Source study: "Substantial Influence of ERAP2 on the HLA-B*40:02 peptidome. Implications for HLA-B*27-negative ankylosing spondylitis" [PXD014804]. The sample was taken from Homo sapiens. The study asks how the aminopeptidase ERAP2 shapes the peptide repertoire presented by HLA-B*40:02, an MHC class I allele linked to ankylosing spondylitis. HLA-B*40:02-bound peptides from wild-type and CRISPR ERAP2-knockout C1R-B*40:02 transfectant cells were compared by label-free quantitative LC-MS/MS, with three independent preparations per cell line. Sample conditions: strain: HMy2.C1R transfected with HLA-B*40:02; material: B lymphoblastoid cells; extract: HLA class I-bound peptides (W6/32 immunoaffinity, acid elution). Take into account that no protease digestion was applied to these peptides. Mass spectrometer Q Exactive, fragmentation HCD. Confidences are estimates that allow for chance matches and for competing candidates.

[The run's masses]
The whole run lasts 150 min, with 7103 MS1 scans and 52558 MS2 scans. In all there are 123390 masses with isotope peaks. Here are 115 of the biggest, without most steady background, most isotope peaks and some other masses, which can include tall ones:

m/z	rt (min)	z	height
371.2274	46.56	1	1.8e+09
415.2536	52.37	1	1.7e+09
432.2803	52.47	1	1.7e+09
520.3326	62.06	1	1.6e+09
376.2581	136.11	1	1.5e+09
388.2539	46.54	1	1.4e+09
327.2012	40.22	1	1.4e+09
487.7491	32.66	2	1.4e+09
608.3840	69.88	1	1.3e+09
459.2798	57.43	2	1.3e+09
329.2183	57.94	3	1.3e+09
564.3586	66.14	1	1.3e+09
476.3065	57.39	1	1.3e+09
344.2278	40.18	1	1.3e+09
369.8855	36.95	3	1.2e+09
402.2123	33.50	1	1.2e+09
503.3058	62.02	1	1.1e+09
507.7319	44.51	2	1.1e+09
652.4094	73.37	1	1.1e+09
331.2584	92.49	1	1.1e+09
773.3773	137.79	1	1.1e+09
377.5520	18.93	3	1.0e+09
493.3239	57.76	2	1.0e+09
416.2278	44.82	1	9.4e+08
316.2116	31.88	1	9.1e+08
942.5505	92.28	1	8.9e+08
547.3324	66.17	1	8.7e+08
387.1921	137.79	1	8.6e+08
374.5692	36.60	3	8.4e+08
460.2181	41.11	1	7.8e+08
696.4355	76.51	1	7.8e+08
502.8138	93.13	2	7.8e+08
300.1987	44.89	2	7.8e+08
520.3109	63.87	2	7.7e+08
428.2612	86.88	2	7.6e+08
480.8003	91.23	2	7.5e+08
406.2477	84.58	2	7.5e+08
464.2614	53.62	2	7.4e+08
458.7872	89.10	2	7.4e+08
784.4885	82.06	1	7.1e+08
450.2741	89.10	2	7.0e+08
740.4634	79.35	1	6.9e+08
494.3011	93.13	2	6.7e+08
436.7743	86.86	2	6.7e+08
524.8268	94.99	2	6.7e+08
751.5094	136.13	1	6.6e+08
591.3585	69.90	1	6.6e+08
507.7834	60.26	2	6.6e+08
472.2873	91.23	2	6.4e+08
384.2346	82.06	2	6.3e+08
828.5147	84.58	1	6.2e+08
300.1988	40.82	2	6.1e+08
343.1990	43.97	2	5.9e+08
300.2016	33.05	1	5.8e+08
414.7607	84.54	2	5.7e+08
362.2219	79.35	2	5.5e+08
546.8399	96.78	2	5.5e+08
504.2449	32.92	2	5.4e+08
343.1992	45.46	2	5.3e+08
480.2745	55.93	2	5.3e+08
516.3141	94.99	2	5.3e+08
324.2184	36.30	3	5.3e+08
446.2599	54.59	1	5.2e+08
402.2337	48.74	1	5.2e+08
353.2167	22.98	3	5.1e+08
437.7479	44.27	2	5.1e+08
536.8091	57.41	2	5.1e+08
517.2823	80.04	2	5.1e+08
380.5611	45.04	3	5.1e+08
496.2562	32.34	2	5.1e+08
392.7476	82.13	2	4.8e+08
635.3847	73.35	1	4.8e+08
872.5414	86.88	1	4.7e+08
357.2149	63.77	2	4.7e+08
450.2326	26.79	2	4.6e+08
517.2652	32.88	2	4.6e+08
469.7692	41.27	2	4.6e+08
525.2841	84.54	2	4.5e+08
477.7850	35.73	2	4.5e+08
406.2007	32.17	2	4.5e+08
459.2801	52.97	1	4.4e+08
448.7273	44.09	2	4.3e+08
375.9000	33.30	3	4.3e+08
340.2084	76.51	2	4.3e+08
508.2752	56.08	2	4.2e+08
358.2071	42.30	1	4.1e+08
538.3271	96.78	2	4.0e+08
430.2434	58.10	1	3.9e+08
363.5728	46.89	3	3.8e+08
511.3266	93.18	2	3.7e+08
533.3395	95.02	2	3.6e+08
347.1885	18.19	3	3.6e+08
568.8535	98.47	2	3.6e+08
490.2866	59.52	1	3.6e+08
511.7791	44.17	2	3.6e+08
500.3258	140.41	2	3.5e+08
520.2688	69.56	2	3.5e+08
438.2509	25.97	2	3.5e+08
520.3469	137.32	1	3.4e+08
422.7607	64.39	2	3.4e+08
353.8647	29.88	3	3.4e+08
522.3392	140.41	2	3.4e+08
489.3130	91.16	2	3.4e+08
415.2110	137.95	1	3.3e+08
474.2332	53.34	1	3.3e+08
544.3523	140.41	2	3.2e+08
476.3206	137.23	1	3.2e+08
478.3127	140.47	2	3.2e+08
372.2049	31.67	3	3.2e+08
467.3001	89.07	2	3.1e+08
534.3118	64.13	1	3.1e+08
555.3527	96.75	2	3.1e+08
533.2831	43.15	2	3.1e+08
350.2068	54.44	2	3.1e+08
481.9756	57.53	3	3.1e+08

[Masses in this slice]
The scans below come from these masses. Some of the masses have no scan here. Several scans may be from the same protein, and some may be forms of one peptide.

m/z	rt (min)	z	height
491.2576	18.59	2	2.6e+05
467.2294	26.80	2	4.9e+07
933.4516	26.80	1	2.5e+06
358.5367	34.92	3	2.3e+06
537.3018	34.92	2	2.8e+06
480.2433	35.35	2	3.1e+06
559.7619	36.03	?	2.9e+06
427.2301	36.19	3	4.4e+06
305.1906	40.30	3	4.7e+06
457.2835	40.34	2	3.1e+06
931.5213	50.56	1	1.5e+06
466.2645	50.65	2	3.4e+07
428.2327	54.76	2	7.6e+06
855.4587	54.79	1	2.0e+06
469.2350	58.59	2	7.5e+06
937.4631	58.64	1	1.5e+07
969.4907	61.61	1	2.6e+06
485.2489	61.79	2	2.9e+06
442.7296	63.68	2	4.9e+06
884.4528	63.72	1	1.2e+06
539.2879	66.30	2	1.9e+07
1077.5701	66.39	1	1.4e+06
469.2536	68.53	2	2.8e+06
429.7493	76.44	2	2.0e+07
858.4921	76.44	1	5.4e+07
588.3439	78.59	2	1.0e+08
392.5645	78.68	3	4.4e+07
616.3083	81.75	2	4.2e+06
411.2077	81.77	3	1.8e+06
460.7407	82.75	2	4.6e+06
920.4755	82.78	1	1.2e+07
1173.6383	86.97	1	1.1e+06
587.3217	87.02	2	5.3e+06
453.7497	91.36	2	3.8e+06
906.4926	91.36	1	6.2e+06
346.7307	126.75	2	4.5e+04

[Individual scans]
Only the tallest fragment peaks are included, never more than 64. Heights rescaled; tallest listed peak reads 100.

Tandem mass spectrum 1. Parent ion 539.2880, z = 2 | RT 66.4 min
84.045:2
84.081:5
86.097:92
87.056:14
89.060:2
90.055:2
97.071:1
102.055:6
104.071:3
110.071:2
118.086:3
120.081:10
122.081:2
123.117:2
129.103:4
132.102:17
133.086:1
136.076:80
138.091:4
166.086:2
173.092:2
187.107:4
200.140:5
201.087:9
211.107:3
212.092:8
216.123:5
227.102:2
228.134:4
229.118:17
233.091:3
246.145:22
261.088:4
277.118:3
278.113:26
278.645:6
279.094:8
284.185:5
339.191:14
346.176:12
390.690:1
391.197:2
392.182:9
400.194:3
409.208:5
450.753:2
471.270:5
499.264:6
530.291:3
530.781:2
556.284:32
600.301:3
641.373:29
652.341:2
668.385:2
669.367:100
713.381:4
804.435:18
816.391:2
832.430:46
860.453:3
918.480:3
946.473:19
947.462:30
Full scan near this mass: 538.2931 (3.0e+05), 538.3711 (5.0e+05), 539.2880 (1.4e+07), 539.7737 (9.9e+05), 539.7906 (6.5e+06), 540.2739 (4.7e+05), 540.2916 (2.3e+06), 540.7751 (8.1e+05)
Annotation:
y1+	132.102
y2+	246.145
y3+	409.208
b3+	400.194
b4+	499.264
b5+	556.284
b5++	278.645
b6+	669.367
b7+	832.430
b8+	946.473
y2-H2O+	228.134
y2-NH3+	229.118
y3-H2O+	391.197
y3-NH3+	392.182
b6-NH3+	652.341
a4+	471.270
a6+	641.373
a7+	804.435
a8+	918.480
int YN	278.113
imm(E-H2O)	84.045
imm(L/I)	86.097
imm(N)	87.056
imm(E)	102.055
imm(Y)	136.076
Best candidate: RENVGIYNL [99%]

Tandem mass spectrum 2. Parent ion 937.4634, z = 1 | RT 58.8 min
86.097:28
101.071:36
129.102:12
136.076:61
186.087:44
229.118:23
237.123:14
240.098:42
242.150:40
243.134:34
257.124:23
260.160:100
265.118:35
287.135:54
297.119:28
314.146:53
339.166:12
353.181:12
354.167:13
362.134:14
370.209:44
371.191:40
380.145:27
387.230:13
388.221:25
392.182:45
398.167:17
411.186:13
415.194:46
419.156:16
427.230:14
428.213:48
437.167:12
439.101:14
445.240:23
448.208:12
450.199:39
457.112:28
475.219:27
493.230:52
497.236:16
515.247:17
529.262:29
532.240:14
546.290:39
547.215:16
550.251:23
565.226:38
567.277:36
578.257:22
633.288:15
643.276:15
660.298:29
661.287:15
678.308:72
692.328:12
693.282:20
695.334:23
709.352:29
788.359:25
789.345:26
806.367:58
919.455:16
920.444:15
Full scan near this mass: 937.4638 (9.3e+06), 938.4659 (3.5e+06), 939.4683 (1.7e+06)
Annotation:
y2+	260.160
y3+	388.221
y4+	445.240
y5+	546.290
y6+	709.352
b2+	229.118
b3+	392.182
b4+	493.230
b5+	550.251
b6+	678.308
b7+	806.367
y2-H2O+	242.150
y3-H2O+	370.209
y4-H2O+	427.230
y4-NH3+	428.213
y5-NH3+	529.262
y6-NH3+	692.328
b4-H2O+	475.219
b5-H2O+	532.240
b6-H2O+	660.298
b6-NH3+	661.287
b7-H2O+	788.359
b7-NH3+	789.345
parent-H2O+	919.455
parent-NH3+	920.444
int GQ	186.087
int YT-CO	237.123
int QQ	257.124
int YT	265.118
int TGQ	287.135
int GQQ	314.146
int DYT-H2O	362.134
int DYT	380.145
int TGQQ	415.194
int DYTG	437.167
int YTGQ	450.199
imm(L/I)	86.097
imm(Q)	101.071
imm(Y)	136.076
Best candidate: IDYTGQQL [99%]

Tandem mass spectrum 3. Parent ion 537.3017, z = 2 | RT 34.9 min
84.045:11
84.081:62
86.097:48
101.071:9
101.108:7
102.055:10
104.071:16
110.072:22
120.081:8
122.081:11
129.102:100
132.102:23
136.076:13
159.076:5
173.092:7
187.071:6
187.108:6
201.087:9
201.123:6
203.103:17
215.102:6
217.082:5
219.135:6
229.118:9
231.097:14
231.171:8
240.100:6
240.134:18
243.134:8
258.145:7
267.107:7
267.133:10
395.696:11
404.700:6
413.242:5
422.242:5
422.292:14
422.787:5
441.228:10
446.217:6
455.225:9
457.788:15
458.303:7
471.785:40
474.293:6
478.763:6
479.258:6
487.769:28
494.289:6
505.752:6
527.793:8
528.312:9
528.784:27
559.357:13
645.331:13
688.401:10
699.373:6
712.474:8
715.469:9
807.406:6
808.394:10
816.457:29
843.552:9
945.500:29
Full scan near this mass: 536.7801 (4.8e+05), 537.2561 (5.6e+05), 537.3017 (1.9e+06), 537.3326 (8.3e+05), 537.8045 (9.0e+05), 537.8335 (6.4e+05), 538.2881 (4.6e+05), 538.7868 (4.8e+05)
Annotation:
y4+	458.303
y5+	559.357
y6+	688.401
y7+	816.457
y8+	945.500
b2+	258.145
b8++	478.763
b2-H2O+	240.134
a1+	101.108
parent-NH3++	528.784
imm(E-H2O)	84.045
imm(K-NH3)	84.081
imm(L/I)	86.097
imm(Q)	101.071
imm(E)	102.055
Best candidate: KEQETALRV [99%]

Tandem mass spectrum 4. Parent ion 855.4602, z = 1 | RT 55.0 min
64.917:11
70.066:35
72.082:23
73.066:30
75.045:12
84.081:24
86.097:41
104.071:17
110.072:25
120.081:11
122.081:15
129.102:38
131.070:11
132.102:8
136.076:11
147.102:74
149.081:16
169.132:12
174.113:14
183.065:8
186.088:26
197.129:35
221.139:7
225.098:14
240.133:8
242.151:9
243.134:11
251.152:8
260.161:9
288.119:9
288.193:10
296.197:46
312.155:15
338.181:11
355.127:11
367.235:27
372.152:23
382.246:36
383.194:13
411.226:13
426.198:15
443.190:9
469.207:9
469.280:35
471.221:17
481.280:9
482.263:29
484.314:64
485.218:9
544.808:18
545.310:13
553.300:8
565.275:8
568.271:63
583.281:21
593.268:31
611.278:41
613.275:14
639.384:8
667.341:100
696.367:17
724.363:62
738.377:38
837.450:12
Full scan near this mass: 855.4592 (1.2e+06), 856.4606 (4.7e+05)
Annotation:
y1+	132.102
y3+	382.246
y4+	469.280
y6+	639.384
b3+	288.119
b6+	611.278
b7+	724.363
b6-H2O+	593.268
a6+	583.281
a7+	696.367
parent-H2O+	837.450
int SHL	338.181
imm(V)	72.082
imm(L/I)	86.097
imm(H)	110.072
Best candidate: SEAVSHLL [95%]

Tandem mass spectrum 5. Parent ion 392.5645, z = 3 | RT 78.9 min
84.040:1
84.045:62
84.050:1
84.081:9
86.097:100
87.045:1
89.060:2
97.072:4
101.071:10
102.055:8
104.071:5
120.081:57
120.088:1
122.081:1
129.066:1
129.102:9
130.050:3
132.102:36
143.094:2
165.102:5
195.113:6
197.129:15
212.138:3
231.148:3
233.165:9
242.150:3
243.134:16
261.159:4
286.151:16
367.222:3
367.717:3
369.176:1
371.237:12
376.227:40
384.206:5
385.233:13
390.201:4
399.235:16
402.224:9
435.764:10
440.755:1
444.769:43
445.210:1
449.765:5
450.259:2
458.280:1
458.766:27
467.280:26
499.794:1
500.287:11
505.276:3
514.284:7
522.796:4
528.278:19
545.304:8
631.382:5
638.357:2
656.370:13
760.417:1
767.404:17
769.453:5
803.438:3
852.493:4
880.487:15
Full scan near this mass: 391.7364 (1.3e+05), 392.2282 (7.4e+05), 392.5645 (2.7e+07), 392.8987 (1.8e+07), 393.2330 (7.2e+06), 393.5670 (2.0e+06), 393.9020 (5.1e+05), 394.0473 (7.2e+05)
Annotation:
y1+	132.102
b2+	286.151
b3+	399.235
b4+	528.278
b5+	656.370
b6+	769.453
b6++	385.233
b7++	458.766
b8++	522.796
y2-H2O+	242.150
y2-NH3+	243.134
y3-NH3+	390.201
y5-NH3+	631.382
y6-NH3+	760.417
b5-H2O+	638.357
b6-H2O++	376.227
b7-H2O++	449.765
b8-NH3++	514.284
a3+	371.237
a4+	500.287
int LF-CO	233.165
int LF	261.159
imm(E-H2O)	84.045
imm(K-NH3)	84.081
imm(L/I)	86.097
imm(Q)	101.071
imm(E)	102.055
imm(F)	120.081
Best candidate: RELEKLFQL [99%]

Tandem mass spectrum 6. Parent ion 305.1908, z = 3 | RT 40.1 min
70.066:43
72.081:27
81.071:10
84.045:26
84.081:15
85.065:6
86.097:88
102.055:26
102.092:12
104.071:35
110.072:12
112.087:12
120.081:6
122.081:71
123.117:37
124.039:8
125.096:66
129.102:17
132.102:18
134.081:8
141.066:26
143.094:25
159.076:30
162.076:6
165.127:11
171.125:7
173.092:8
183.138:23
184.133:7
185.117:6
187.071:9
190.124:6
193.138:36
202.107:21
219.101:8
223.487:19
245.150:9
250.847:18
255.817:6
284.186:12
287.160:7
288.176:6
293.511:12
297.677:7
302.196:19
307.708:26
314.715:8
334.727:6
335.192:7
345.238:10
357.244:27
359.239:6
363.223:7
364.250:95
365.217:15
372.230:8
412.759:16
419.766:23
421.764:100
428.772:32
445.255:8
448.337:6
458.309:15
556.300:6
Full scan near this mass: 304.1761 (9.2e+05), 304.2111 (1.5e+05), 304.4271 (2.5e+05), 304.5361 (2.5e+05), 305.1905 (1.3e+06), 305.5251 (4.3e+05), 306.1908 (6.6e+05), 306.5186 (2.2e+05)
Annotation:
y1+	132.102
y3+	359.239
y4+	458.309
y6++	364.250
y7++	428.772
b2+	187.071
y7-H2O++	419.766
a2+	159.076
imm(V)	72.081
imm(E-H2O)	84.045
imm(L/I)	86.097
imm(E)	102.055
imm(R-NH3)	112.087
Best candidate: GERLVRAL [95%]

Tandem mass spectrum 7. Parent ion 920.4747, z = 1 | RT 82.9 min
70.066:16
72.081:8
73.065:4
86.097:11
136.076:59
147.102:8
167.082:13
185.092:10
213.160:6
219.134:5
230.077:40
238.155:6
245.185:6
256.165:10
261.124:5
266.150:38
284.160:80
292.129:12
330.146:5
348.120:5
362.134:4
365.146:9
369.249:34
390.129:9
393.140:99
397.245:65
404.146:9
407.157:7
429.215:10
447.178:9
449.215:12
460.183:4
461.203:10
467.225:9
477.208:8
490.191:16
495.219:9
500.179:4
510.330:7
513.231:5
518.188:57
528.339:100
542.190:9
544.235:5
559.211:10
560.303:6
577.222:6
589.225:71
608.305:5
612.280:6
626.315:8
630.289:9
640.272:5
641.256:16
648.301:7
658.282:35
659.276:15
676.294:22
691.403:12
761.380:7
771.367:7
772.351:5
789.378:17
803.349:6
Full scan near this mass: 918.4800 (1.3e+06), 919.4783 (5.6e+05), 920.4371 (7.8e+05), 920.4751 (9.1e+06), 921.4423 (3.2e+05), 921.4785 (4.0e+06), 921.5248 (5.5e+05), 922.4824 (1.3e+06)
Annotation:
y2+	245.185
y5+	528.339
y6+	691.403
b2+	230.077
b3+	393.140
b4+	490.191
b5+	577.222
b6+	676.294
b7+	789.378
y5-H2O+	510.330
b5-H2O+	559.211
b6-H2O+	658.282
b7-H2O+	771.367
b7-NH3+	772.351
a3+	365.146
a6+	648.301
a7+	761.380
int PS-H2O	167.082
int PS	185.092
int VI	213.160
int YP	261.124
int PSV-H2O	266.150
int PSV	284.160
int PSVI	397.245
imm(P)	70.066
imm(V)	72.081
imm(L/I)	86.097
imm(Y)	136.076
Best candidate: NDYPSVIL [99%]

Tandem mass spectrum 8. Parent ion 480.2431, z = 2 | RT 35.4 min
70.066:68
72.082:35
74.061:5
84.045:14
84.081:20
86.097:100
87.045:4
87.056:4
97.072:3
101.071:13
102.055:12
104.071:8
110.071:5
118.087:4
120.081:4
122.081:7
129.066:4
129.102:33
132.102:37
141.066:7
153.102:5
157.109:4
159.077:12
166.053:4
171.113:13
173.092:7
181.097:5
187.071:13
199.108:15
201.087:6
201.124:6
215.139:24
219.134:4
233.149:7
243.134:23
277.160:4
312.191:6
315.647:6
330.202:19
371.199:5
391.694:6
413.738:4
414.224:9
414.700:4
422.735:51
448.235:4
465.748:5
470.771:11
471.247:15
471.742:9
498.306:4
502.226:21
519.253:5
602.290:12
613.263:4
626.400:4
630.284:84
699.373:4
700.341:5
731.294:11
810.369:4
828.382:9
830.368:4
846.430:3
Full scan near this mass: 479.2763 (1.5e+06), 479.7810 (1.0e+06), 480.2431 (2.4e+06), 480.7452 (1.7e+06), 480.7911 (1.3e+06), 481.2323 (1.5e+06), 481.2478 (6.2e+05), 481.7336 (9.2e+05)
Annotation:
y1+	132.102
y2+	233.149
y3+	330.202
b4+	502.226
b5+	630.284
b5++	315.647
b7+	828.382
b7++	414.700
y2-H2O+	215.139
y3-H2O+	312.191
b5-NH3+	613.263
b7-H2O+	810.369
a5+	602.290
int PT-CO	171.113
int PT-H2O	181.097
int PT	199.108
imm(P)	70.066
imm(T)	74.061
imm(E-H2O)	84.045
imm(L/I)	86.097
imm(Q)	101.071
imm(E)	102.055
Best candidate: RDTEQPTL [90%]

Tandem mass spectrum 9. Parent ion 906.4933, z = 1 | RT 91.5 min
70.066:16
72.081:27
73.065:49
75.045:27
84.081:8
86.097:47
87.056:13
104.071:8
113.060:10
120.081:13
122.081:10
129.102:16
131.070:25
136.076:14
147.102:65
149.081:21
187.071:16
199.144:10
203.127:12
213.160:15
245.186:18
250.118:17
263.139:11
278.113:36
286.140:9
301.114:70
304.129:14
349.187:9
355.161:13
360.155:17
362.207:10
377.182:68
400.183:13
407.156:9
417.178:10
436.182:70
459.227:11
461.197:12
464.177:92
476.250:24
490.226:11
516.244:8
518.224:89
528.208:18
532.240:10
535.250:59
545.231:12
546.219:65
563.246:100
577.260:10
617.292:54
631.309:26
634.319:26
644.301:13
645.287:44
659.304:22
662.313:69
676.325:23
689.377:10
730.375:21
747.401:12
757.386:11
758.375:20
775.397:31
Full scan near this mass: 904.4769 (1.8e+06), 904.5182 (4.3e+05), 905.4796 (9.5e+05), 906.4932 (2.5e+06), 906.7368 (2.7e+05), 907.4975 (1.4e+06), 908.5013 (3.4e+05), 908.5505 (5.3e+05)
Annotation:
y2+	245.186
b2+	187.071
b3+	301.114
b4+	464.177
b5+	563.246
b6+	662.313
b7+	775.397
b5-H2O+	545.231
b5-NH3+	546.219
b6-H2O+	644.301
b6-NH3+	645.287
b7-H2O+	757.386
b7-NH3+	758.375
a4+	436.182
a5+	535.250
a6+	634.319
a7+	747.401
int YVV	362.207
int NYV	377.182
int ENY	407.156
int NYVV	476.250
imm(V)	72.081
imm(L/I)	86.097
imm(N)	87.056
imm(Y)	136.076
Best candidate: GENYVVLL [99%]

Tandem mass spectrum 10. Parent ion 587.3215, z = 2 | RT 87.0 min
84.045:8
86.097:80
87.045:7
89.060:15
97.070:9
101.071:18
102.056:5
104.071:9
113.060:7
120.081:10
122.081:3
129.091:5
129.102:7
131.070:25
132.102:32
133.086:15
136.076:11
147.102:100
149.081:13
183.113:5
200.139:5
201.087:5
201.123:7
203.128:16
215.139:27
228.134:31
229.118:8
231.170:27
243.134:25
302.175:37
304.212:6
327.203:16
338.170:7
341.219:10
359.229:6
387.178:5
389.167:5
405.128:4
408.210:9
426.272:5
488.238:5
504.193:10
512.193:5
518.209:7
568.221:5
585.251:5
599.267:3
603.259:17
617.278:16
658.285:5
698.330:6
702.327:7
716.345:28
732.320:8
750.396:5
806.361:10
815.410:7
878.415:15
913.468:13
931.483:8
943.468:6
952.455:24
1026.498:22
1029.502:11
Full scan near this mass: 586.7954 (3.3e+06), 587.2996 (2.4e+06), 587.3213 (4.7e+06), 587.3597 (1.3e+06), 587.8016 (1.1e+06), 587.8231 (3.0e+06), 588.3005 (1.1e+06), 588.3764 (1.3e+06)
Annotation:
y1+	132.102
y2+	231.170
y3+	359.229
b2+	229.118
b5+	518.209
b6+	617.278
b7+	716.345
b8+	815.410
b9+	943.468
y3-H2O+	341.219
b6-H2O+	599.267
b7-H2O+	698.330
a2+	201.123
int VVQ	327.203
int SSDV	389.167
int DSSD	405.128
int VVVQ	426.272
imm(Q-NH3)	84.045
imm(L/I)	86.097
imm(Q)	101.071
Best candidate: IDSSDVVVQVL [98%]

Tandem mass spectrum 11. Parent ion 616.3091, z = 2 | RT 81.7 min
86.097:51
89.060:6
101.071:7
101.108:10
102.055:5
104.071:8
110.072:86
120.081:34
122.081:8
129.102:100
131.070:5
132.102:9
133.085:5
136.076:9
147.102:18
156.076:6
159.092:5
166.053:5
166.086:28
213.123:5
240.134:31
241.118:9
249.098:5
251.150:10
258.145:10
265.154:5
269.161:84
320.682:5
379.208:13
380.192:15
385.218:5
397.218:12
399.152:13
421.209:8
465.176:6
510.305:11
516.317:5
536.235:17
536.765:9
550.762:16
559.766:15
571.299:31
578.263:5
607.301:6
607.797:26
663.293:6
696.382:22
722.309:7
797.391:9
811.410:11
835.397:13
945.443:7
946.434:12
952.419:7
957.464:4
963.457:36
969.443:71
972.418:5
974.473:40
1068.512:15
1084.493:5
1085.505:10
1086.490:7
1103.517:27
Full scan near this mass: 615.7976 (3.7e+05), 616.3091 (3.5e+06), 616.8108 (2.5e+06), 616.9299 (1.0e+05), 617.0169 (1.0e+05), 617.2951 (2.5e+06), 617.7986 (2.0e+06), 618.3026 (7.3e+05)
Annotation:
y1+	132.102
y2+	269.161
y3+	397.218
y4+	510.305
y5+	696.382
y6+	811.410
y7+	974.473
y8+	1103.517
b2+	258.145
b3+	421.209
b4+	536.235
b5+	722.309
b6+	835.397
b7+	963.457
b8++	550.762
y2-H2O+	251.150
y3-H2O+	379.208
y3-NH3+	380.192
y8-H2O+	1085.505
y8-NH3+	1086.490
b2-H2O+	240.134
b2-NH3+	241.118
b7-H2O+	945.443
b7-NH3+	946.434
a1+	101.108
parent-H2O++	607.301
parent-NH3++	607.797
int YDW	465.176
int YDWL	578.263
imm(L/I)	86.097
imm(Q)	101.071
imm(E)	102.055
imm(H)	110.072
imm(Y)	136.076
imm(W)	159.092
Best candidate: KEYDWLQHL [99%]
Probable co-eluting peptide: REVWPEGDVF [z=2] - y1+ 166.086, y2+ 265.154, b3+ 385.218, b4+ 571.299, b6+ 797.391, b8+ 969.443, b9+ 1068.512

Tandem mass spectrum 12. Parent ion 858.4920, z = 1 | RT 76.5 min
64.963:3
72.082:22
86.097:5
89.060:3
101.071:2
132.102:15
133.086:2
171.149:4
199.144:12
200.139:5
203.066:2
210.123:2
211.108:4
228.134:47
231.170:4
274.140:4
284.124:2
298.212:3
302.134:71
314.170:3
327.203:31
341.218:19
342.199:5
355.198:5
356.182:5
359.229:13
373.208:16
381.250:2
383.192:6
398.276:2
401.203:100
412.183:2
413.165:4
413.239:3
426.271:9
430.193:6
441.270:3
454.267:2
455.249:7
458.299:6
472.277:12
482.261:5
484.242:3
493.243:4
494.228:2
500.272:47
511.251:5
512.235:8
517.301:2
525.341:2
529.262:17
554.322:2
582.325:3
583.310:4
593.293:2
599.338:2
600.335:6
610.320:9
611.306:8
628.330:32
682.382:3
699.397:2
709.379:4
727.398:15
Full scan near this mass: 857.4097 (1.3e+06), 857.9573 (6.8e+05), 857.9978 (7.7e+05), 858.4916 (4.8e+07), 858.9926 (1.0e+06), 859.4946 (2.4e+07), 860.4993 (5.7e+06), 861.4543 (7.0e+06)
Against scan 10, the neutral mass is about 315.14 Da lighter. Shared peaks include that scan's y1+, y2+ and y3+. Moved by the same mass: that scan's b5+ to 203.066 (b2+ here), b6+ to 302.134 (b3+ here), b7+ to 401.203 (b4+ here), b8+ to 500.272 (b5+ here), b9+ to 628.330 (b6+ here).
Annotation:
y1+	132.102
y2+	231.170
y3+	359.229
y4+	458.299
b2+	203.066
b3+	302.134
b4+	401.203
b5+	500.272
b6+	628.330
b7+	727.398
y3-H2O+	341.218
y4-NH3+	441.270
b4-H2O+	383.192
b5-H2O+	482.261
b6-H2O+	610.320
b6-NH3+	611.306
a3+	274.140
a4+	373.208
a5+	472.277
a6+	600.335
int VV-CO	171.149
int VV	199.144
int VQ-CO	200.139
int VQ	228.134
int VVV	298.212
int DVV	314.170
int VVQ	327.203
int DVVV	413.239
int VVVQ	426.271
imm(V)	72.082
imm(L/I)	86.097
imm(Q)	101.071
Best candidate: SDVVVQVL [99%]

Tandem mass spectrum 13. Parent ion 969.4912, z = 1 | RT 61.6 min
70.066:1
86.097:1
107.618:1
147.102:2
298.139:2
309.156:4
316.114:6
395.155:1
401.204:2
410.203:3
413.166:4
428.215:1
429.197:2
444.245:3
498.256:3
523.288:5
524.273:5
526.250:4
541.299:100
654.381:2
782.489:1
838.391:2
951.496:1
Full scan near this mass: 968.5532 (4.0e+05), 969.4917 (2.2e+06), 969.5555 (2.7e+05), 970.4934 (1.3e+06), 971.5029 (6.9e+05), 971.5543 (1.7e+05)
Annotation:
y4+	444.245
y5+	541.299
y6+	654.381
b3+	316.114
b4+	429.197
b5+	526.250
b8+	838.391
y5-H2O+	523.288
y5-NH3+	524.273
a4+	401.204
a5+	498.256
int PPN	309.156
int PPNT	410.203
imm(P)	70.066
imm(L/I)	86.097
Best candidate: AEDLPPNTL [99%]

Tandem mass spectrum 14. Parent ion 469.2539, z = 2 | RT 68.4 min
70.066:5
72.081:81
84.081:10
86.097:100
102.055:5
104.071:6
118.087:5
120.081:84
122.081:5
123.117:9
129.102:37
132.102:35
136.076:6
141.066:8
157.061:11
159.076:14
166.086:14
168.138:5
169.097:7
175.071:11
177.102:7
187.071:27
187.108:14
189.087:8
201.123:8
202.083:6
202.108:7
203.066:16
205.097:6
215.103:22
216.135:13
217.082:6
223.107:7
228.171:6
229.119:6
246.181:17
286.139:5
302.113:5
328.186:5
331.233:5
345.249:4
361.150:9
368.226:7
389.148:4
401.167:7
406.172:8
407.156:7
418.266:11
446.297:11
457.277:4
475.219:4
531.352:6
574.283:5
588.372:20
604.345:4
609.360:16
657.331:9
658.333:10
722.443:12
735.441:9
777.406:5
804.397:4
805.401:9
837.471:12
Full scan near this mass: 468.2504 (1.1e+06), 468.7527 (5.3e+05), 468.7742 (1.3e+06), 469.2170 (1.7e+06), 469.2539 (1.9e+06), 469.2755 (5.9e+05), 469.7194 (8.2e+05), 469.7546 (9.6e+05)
Annotation:
y1+	132.102
y3+	331.233
y4+	418.266
y5+	531.352
y6+	588.372
y7+	735.441
y7++	368.226
b2+	203.066
b4+	407.156
y4-NH3++	201.123
b4-H2O+	389.148
a2+	175.071
imm(K-NH3)	84.081
imm(L/I)	86.097
imm(F)	120.081
Best candidate: SDFGLSKAL [99%]

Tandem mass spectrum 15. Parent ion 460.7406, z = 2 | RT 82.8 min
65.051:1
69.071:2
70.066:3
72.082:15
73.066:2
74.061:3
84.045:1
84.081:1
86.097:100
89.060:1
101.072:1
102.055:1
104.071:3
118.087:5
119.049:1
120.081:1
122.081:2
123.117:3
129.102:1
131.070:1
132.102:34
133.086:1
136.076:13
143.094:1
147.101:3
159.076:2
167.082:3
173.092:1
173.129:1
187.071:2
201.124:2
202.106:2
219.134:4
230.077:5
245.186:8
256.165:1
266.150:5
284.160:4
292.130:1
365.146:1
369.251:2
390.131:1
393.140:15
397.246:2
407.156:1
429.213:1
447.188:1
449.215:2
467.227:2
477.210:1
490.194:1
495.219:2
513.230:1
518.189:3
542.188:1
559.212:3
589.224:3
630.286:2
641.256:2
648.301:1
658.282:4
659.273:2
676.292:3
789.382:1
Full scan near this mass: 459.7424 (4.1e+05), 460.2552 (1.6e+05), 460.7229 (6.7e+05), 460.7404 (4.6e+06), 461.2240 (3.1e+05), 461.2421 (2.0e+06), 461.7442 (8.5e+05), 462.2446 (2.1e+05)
Same neutral mass as scan 7, at another charge and at about the same time. Recurring here: that scan's b2+, b3+, b4+, b6+, b7+ and y2+.
Annotation:
y1+	132.102
y2+	245.186
b2+	230.077
b3+	393.140
b4+	490.194
b6+	676.292
b7+	789.382
b5-H2O+	559.212
b6-H2O+	658.282
b6-NH3+	659.273
a3+	365.146
a6+	648.301
int PSV-H2O	266.150
int PSV	284.160
int PSVI	397.246
imm(P)	70.066
imm(V)	72.082
imm(L/I)	86.097
imm(Y)	136.076
Best candidate: NDYPSVIL [95%]

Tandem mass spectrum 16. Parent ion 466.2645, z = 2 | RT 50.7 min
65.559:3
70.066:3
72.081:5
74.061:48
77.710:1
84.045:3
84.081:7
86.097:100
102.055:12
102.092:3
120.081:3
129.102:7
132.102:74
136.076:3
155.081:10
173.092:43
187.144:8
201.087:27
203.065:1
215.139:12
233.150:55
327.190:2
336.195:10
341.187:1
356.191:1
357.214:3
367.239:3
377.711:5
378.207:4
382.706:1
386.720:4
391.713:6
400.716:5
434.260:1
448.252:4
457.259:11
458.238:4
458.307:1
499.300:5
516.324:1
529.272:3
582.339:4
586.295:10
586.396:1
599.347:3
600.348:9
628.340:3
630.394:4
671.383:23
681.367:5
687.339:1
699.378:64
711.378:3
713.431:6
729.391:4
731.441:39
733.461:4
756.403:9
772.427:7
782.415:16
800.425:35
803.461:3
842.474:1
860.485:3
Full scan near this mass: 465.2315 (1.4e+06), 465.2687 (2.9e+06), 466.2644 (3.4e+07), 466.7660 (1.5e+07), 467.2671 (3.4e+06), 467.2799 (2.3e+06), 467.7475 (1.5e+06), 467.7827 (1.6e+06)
Annotation:
y1+	132.102
y2+	233.150
y6+	630.394
y7+	731.441
y8+	860.485
b2+	201.087
b4+	458.238
b5+	529.272
b6+	586.295
b7+	699.378
b8+	800.425
b8++	400.716
y2-H2O+	215.139
y7-H2O+	713.431
y8-H2O+	842.474
b7-H2O+	681.367
b7-H2O++	341.187
b8-H2O+	782.415
b8-H2O++	391.713
a2+	173.092
a7+	671.383
a8+	772.427
parent-H2O++	457.259
imm(T)	74.061
imm(E-H2O)	84.045
imm(L/I)	86.097
imm(E)	102.055
Best candidate: AETRAGLTL [99%]

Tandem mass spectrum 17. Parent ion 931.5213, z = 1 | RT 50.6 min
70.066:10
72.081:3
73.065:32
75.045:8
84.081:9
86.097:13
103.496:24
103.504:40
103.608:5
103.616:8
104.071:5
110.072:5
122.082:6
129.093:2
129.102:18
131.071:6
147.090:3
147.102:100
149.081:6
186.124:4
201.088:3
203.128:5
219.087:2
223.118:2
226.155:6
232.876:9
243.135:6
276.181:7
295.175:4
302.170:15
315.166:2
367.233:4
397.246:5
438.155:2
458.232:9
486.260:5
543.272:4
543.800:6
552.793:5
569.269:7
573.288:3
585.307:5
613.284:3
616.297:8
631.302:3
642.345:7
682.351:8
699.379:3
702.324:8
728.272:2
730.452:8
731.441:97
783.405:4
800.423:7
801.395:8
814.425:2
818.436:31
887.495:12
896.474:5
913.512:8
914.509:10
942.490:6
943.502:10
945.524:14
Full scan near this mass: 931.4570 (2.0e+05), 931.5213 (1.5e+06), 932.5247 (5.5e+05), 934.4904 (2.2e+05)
The same neutral mass as scan 16, in a different charge state and at about the same time. Shared peaks include scan 16's b2+, b4+, b7+, b8+ and y7+.
Annotation:
y7+	731.441
b2+	201.088
b4+	458.232
b7+	699.379
b8+	800.423
b6-NH3+	569.269
b7-NH3+	682.351
b8-NH3+	783.405
parent-H2O+	913.512
parent-NH3+	914.509
imm(L/I)	86.097
Best candidate: AETRAGLTL [98%]

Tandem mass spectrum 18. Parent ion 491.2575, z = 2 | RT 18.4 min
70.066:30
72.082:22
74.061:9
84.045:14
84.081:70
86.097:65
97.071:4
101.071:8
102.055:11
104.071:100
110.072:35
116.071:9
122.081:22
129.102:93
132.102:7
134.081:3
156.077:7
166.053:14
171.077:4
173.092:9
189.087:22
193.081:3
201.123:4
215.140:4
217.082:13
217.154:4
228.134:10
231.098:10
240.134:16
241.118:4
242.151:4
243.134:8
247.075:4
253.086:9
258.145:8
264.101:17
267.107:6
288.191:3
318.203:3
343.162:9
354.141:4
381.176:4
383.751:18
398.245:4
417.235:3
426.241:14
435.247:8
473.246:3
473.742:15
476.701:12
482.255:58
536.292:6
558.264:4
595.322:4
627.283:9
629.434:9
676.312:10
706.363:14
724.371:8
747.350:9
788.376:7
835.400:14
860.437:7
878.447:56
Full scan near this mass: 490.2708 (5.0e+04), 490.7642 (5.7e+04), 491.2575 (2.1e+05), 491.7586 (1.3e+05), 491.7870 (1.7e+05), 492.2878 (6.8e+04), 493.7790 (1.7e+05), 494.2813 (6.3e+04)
Annotation: none
Best candidate: no confident match

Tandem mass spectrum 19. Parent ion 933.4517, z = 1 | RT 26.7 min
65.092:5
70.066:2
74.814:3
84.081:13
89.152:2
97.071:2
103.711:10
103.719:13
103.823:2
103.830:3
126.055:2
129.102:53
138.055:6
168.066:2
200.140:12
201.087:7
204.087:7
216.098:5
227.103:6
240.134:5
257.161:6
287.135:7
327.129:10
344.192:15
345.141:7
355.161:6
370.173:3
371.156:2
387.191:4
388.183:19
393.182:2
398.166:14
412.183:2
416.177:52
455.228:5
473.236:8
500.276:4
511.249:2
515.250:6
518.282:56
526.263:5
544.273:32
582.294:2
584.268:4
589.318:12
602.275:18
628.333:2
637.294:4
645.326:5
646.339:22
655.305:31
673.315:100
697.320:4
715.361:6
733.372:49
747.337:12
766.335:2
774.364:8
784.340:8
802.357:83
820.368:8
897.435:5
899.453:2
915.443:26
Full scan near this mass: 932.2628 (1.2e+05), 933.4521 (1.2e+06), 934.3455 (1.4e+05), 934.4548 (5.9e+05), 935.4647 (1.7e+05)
Annotation:
y4+	518.282
y5+	589.318
y6+	646.339
y7+	733.372
b2+	201.087
b4+	345.141
b5+	416.177
b6+	544.273
b7+	673.315
b8+	802.357
y4-H2O+	500.276
y6-H2O+	628.333
y7-H2O+	715.361
b4-H2O+	327.129
b5-H2O+	398.166
b6-H2O+	526.263
b7-H2O+	655.305
b8-H2O+	784.340
a5+	388.183
a8+	774.364
parent-H2O+	915.443
int AK	200.140
int SGA	216.098
int GAK	257.161
int SGAK	344.192
imm(K-NH3)	84.081
Best candidate: AESGAKEEL [99%]

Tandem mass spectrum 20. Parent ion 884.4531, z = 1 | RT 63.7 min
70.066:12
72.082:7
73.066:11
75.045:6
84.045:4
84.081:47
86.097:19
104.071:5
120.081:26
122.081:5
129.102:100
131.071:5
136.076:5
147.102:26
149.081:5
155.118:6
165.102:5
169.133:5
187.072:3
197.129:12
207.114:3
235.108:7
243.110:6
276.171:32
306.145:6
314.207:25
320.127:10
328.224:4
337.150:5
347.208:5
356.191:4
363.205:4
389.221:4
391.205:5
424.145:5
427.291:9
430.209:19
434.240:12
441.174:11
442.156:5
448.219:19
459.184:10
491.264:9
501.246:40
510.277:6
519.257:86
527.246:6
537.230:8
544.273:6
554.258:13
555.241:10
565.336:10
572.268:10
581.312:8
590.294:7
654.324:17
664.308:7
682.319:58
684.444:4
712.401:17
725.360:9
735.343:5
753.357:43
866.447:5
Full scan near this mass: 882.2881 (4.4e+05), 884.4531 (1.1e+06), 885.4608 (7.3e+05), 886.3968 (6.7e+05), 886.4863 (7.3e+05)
Annotation:
y5+	565.336
y6+	712.401
b3+	320.127
b4+	448.219
b5+	519.257
b6+	682.319
b7+	753.357
b4-H2O+	430.209
b5-H2O+	501.246
b6-H2O+	664.308
b7-H2O+	735.343
a5+	491.264
a6+	654.324
a7+	725.360
parent-H2O+	866.447
int AY-CO	207.114
int AY	235.108
int FK	276.171
int AYA	306.145
int FKA	347.208
int KAY	363.205
int KAYA	434.240
imm(K-NH3)	84.081
imm(L/I)	86.097
imm(F)	120.081
imm(Y)	136.076
Best candidate: GDFKAYAL [99%]

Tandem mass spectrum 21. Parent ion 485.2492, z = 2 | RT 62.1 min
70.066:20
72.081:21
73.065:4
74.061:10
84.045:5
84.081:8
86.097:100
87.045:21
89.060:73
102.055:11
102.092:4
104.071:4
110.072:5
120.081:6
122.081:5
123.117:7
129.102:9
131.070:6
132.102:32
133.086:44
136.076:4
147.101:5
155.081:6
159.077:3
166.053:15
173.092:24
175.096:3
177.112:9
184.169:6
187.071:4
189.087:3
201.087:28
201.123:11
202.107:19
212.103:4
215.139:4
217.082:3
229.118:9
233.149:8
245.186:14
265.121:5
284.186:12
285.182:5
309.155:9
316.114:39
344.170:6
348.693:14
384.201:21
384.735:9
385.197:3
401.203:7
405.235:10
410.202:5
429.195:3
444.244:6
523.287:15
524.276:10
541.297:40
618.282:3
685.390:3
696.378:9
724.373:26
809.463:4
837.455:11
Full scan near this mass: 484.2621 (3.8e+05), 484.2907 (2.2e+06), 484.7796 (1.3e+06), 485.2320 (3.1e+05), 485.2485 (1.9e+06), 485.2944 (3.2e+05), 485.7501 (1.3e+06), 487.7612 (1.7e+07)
Same neutral mass as scan 13, at another charge and at about the same time. Shared peaks include scan 13's b3+, b4+, y4+ and y5+.
Annotation:
y1+	132.102
y2+	233.149
y4+	444.244
y5+	541.297
b2+	201.087
b3+	316.114
b4+	429.195
y2-H2O+	215.139
y5-H2O+	523.287
y5-NH3+	524.276
a2+	173.092
a4+	401.203
int PPN	309.155
int PPNT	410.202
imm(P)	70.066
imm(T)	74.061
imm(E-H2O)	84.045
imm(L/I)	86.097
imm(E)	102.055
Best candidate: AEDLPPNTL [99%]

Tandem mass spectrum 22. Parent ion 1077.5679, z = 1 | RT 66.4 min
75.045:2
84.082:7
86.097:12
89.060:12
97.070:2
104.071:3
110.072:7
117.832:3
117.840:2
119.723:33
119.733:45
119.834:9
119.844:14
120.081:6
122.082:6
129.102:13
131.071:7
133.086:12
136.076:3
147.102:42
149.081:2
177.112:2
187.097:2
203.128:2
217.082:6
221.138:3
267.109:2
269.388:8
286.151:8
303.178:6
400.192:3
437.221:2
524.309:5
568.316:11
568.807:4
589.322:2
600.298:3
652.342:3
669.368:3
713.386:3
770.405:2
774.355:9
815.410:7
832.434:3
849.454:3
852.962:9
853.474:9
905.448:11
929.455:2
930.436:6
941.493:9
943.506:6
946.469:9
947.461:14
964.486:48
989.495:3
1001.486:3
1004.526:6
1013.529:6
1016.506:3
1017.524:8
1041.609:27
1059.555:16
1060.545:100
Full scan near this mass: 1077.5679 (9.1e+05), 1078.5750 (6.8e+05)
The same neutral mass as scan 1, at another charge and at about the same time. Recurring here: scan 1's b3+, b6+, b7+ and b8+.
Annotation:
b2+	286.151
b3+	400.192
b6+	669.368
b7+	832.434
b8+	946.469
b6-NH3+	652.342
b7-NH3+	815.410
b8-NH3+	929.455
parent-H2O+	1059.555
parent-NH3+	1060.545
imm(L/I)	86.097
imm(Y)	136.076
Best candidate: RENVGIYNL [98%]

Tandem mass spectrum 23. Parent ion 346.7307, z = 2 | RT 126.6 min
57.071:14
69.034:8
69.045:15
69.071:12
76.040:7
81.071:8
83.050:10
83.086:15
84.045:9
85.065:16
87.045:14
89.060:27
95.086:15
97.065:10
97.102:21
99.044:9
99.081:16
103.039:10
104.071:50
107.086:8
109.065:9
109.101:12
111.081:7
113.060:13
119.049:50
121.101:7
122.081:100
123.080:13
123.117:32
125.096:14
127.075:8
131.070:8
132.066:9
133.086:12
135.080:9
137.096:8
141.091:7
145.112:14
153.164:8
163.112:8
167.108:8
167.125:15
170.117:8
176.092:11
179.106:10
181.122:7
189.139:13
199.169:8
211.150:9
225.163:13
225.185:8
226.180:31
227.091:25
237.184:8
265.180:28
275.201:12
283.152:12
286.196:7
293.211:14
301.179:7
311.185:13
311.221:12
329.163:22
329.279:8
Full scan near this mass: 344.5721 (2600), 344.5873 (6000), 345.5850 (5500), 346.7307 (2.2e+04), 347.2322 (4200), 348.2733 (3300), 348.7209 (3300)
Annotation: none
Best candidate: no reliable match

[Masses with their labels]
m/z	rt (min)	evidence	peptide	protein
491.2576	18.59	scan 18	unlabelled	-
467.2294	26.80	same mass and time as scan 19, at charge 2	AESGAKEEL	MARCKS
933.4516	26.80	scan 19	AESGAKEEL	MARCKS
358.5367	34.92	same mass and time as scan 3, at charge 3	KEQETALRV	INTS11
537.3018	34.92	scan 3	KEQETALRV	INTS11
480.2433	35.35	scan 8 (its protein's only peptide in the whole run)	RDTEQPTL	MARK2 (rests on one peptide)
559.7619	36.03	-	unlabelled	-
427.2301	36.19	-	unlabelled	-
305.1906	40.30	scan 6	GERLVRAL	VMA12
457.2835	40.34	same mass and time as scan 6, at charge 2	GERLVRAL	VMA12
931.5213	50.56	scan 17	AETRAGLTL	NOMO1 (or a close relative)
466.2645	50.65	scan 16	AETRAGLTL	NOMO1 (or a close relative)
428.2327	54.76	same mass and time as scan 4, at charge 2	SEAVSHLL	MDN1
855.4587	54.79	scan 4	SEAVSHLL	MDN1
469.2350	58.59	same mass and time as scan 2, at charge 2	IDYTGQQL	NDUFA8
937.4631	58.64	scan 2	IDYTGQQL	NDUFA8
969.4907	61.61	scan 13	AEDLPPNTL	SBNO1
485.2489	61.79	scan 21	AEDLPPNTL	SBNO1
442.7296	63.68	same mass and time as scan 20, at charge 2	GDFKAYAL	NOMO1 (or a close relative)
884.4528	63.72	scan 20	GDFKAYAL	NOMO1 (or a close relative)
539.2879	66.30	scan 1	RENVGIYNL	NOMO1 (or a close relative)
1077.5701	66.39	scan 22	RENVGIYNL	NOMO1 (or a close relative)
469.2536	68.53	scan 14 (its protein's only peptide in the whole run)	SDFGLSKAL	ZAP70 (or a close relative) (rests on one peptide)
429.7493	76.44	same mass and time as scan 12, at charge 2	SDVVVQVL	GNL2
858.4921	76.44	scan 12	SDVVVQVL	GNL2
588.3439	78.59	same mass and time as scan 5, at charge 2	RELEKLFQL	PTTG1 (or a close relative)
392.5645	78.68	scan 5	RELEKLFQL	PTTG1 (or a close relative)
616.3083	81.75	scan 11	KEYDWLQHL	MDN1
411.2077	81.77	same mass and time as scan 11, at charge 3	KEYDWLQHL	MDN1
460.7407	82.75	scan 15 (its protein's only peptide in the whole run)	NDYPSVIL	ETS1 (rests on one peptide)
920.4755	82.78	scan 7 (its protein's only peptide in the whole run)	NDYPSVIL	ETS1 (rests on one peptide)
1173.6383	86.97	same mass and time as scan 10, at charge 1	IDSSDVVVQVL	GNL2
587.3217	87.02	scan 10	IDSSDVVVQVL	GNL2
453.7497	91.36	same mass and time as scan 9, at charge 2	GENYVVLL	NOMO1 (or a close relative)
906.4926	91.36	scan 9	GENYVVLL	NOMO1 (or a close relative)
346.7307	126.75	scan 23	unlabelled	-

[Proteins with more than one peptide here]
- Scans 1, 9, 16, 17, 20 and 22: 4 peptides of BOS complex subunit NOMO1 (NOMO1, Q15155). These scans cover residues 471-479, 611-619, 868-875 and 1107-1114 of its 1222 residues. Each could also come from a close relative.
- Scans 4 and 11: 2 peptides of Midasin (MDN1, Q9NU22). These scans cover residues 1290-1298 and 3735-3742 of its 5596 residues.
- Scans 10 and 12: 2 peptides of Nucleolar GTP-binding protein 2 (GNL2, Q13823). These scans cover residues 214-224 of its 731 residues.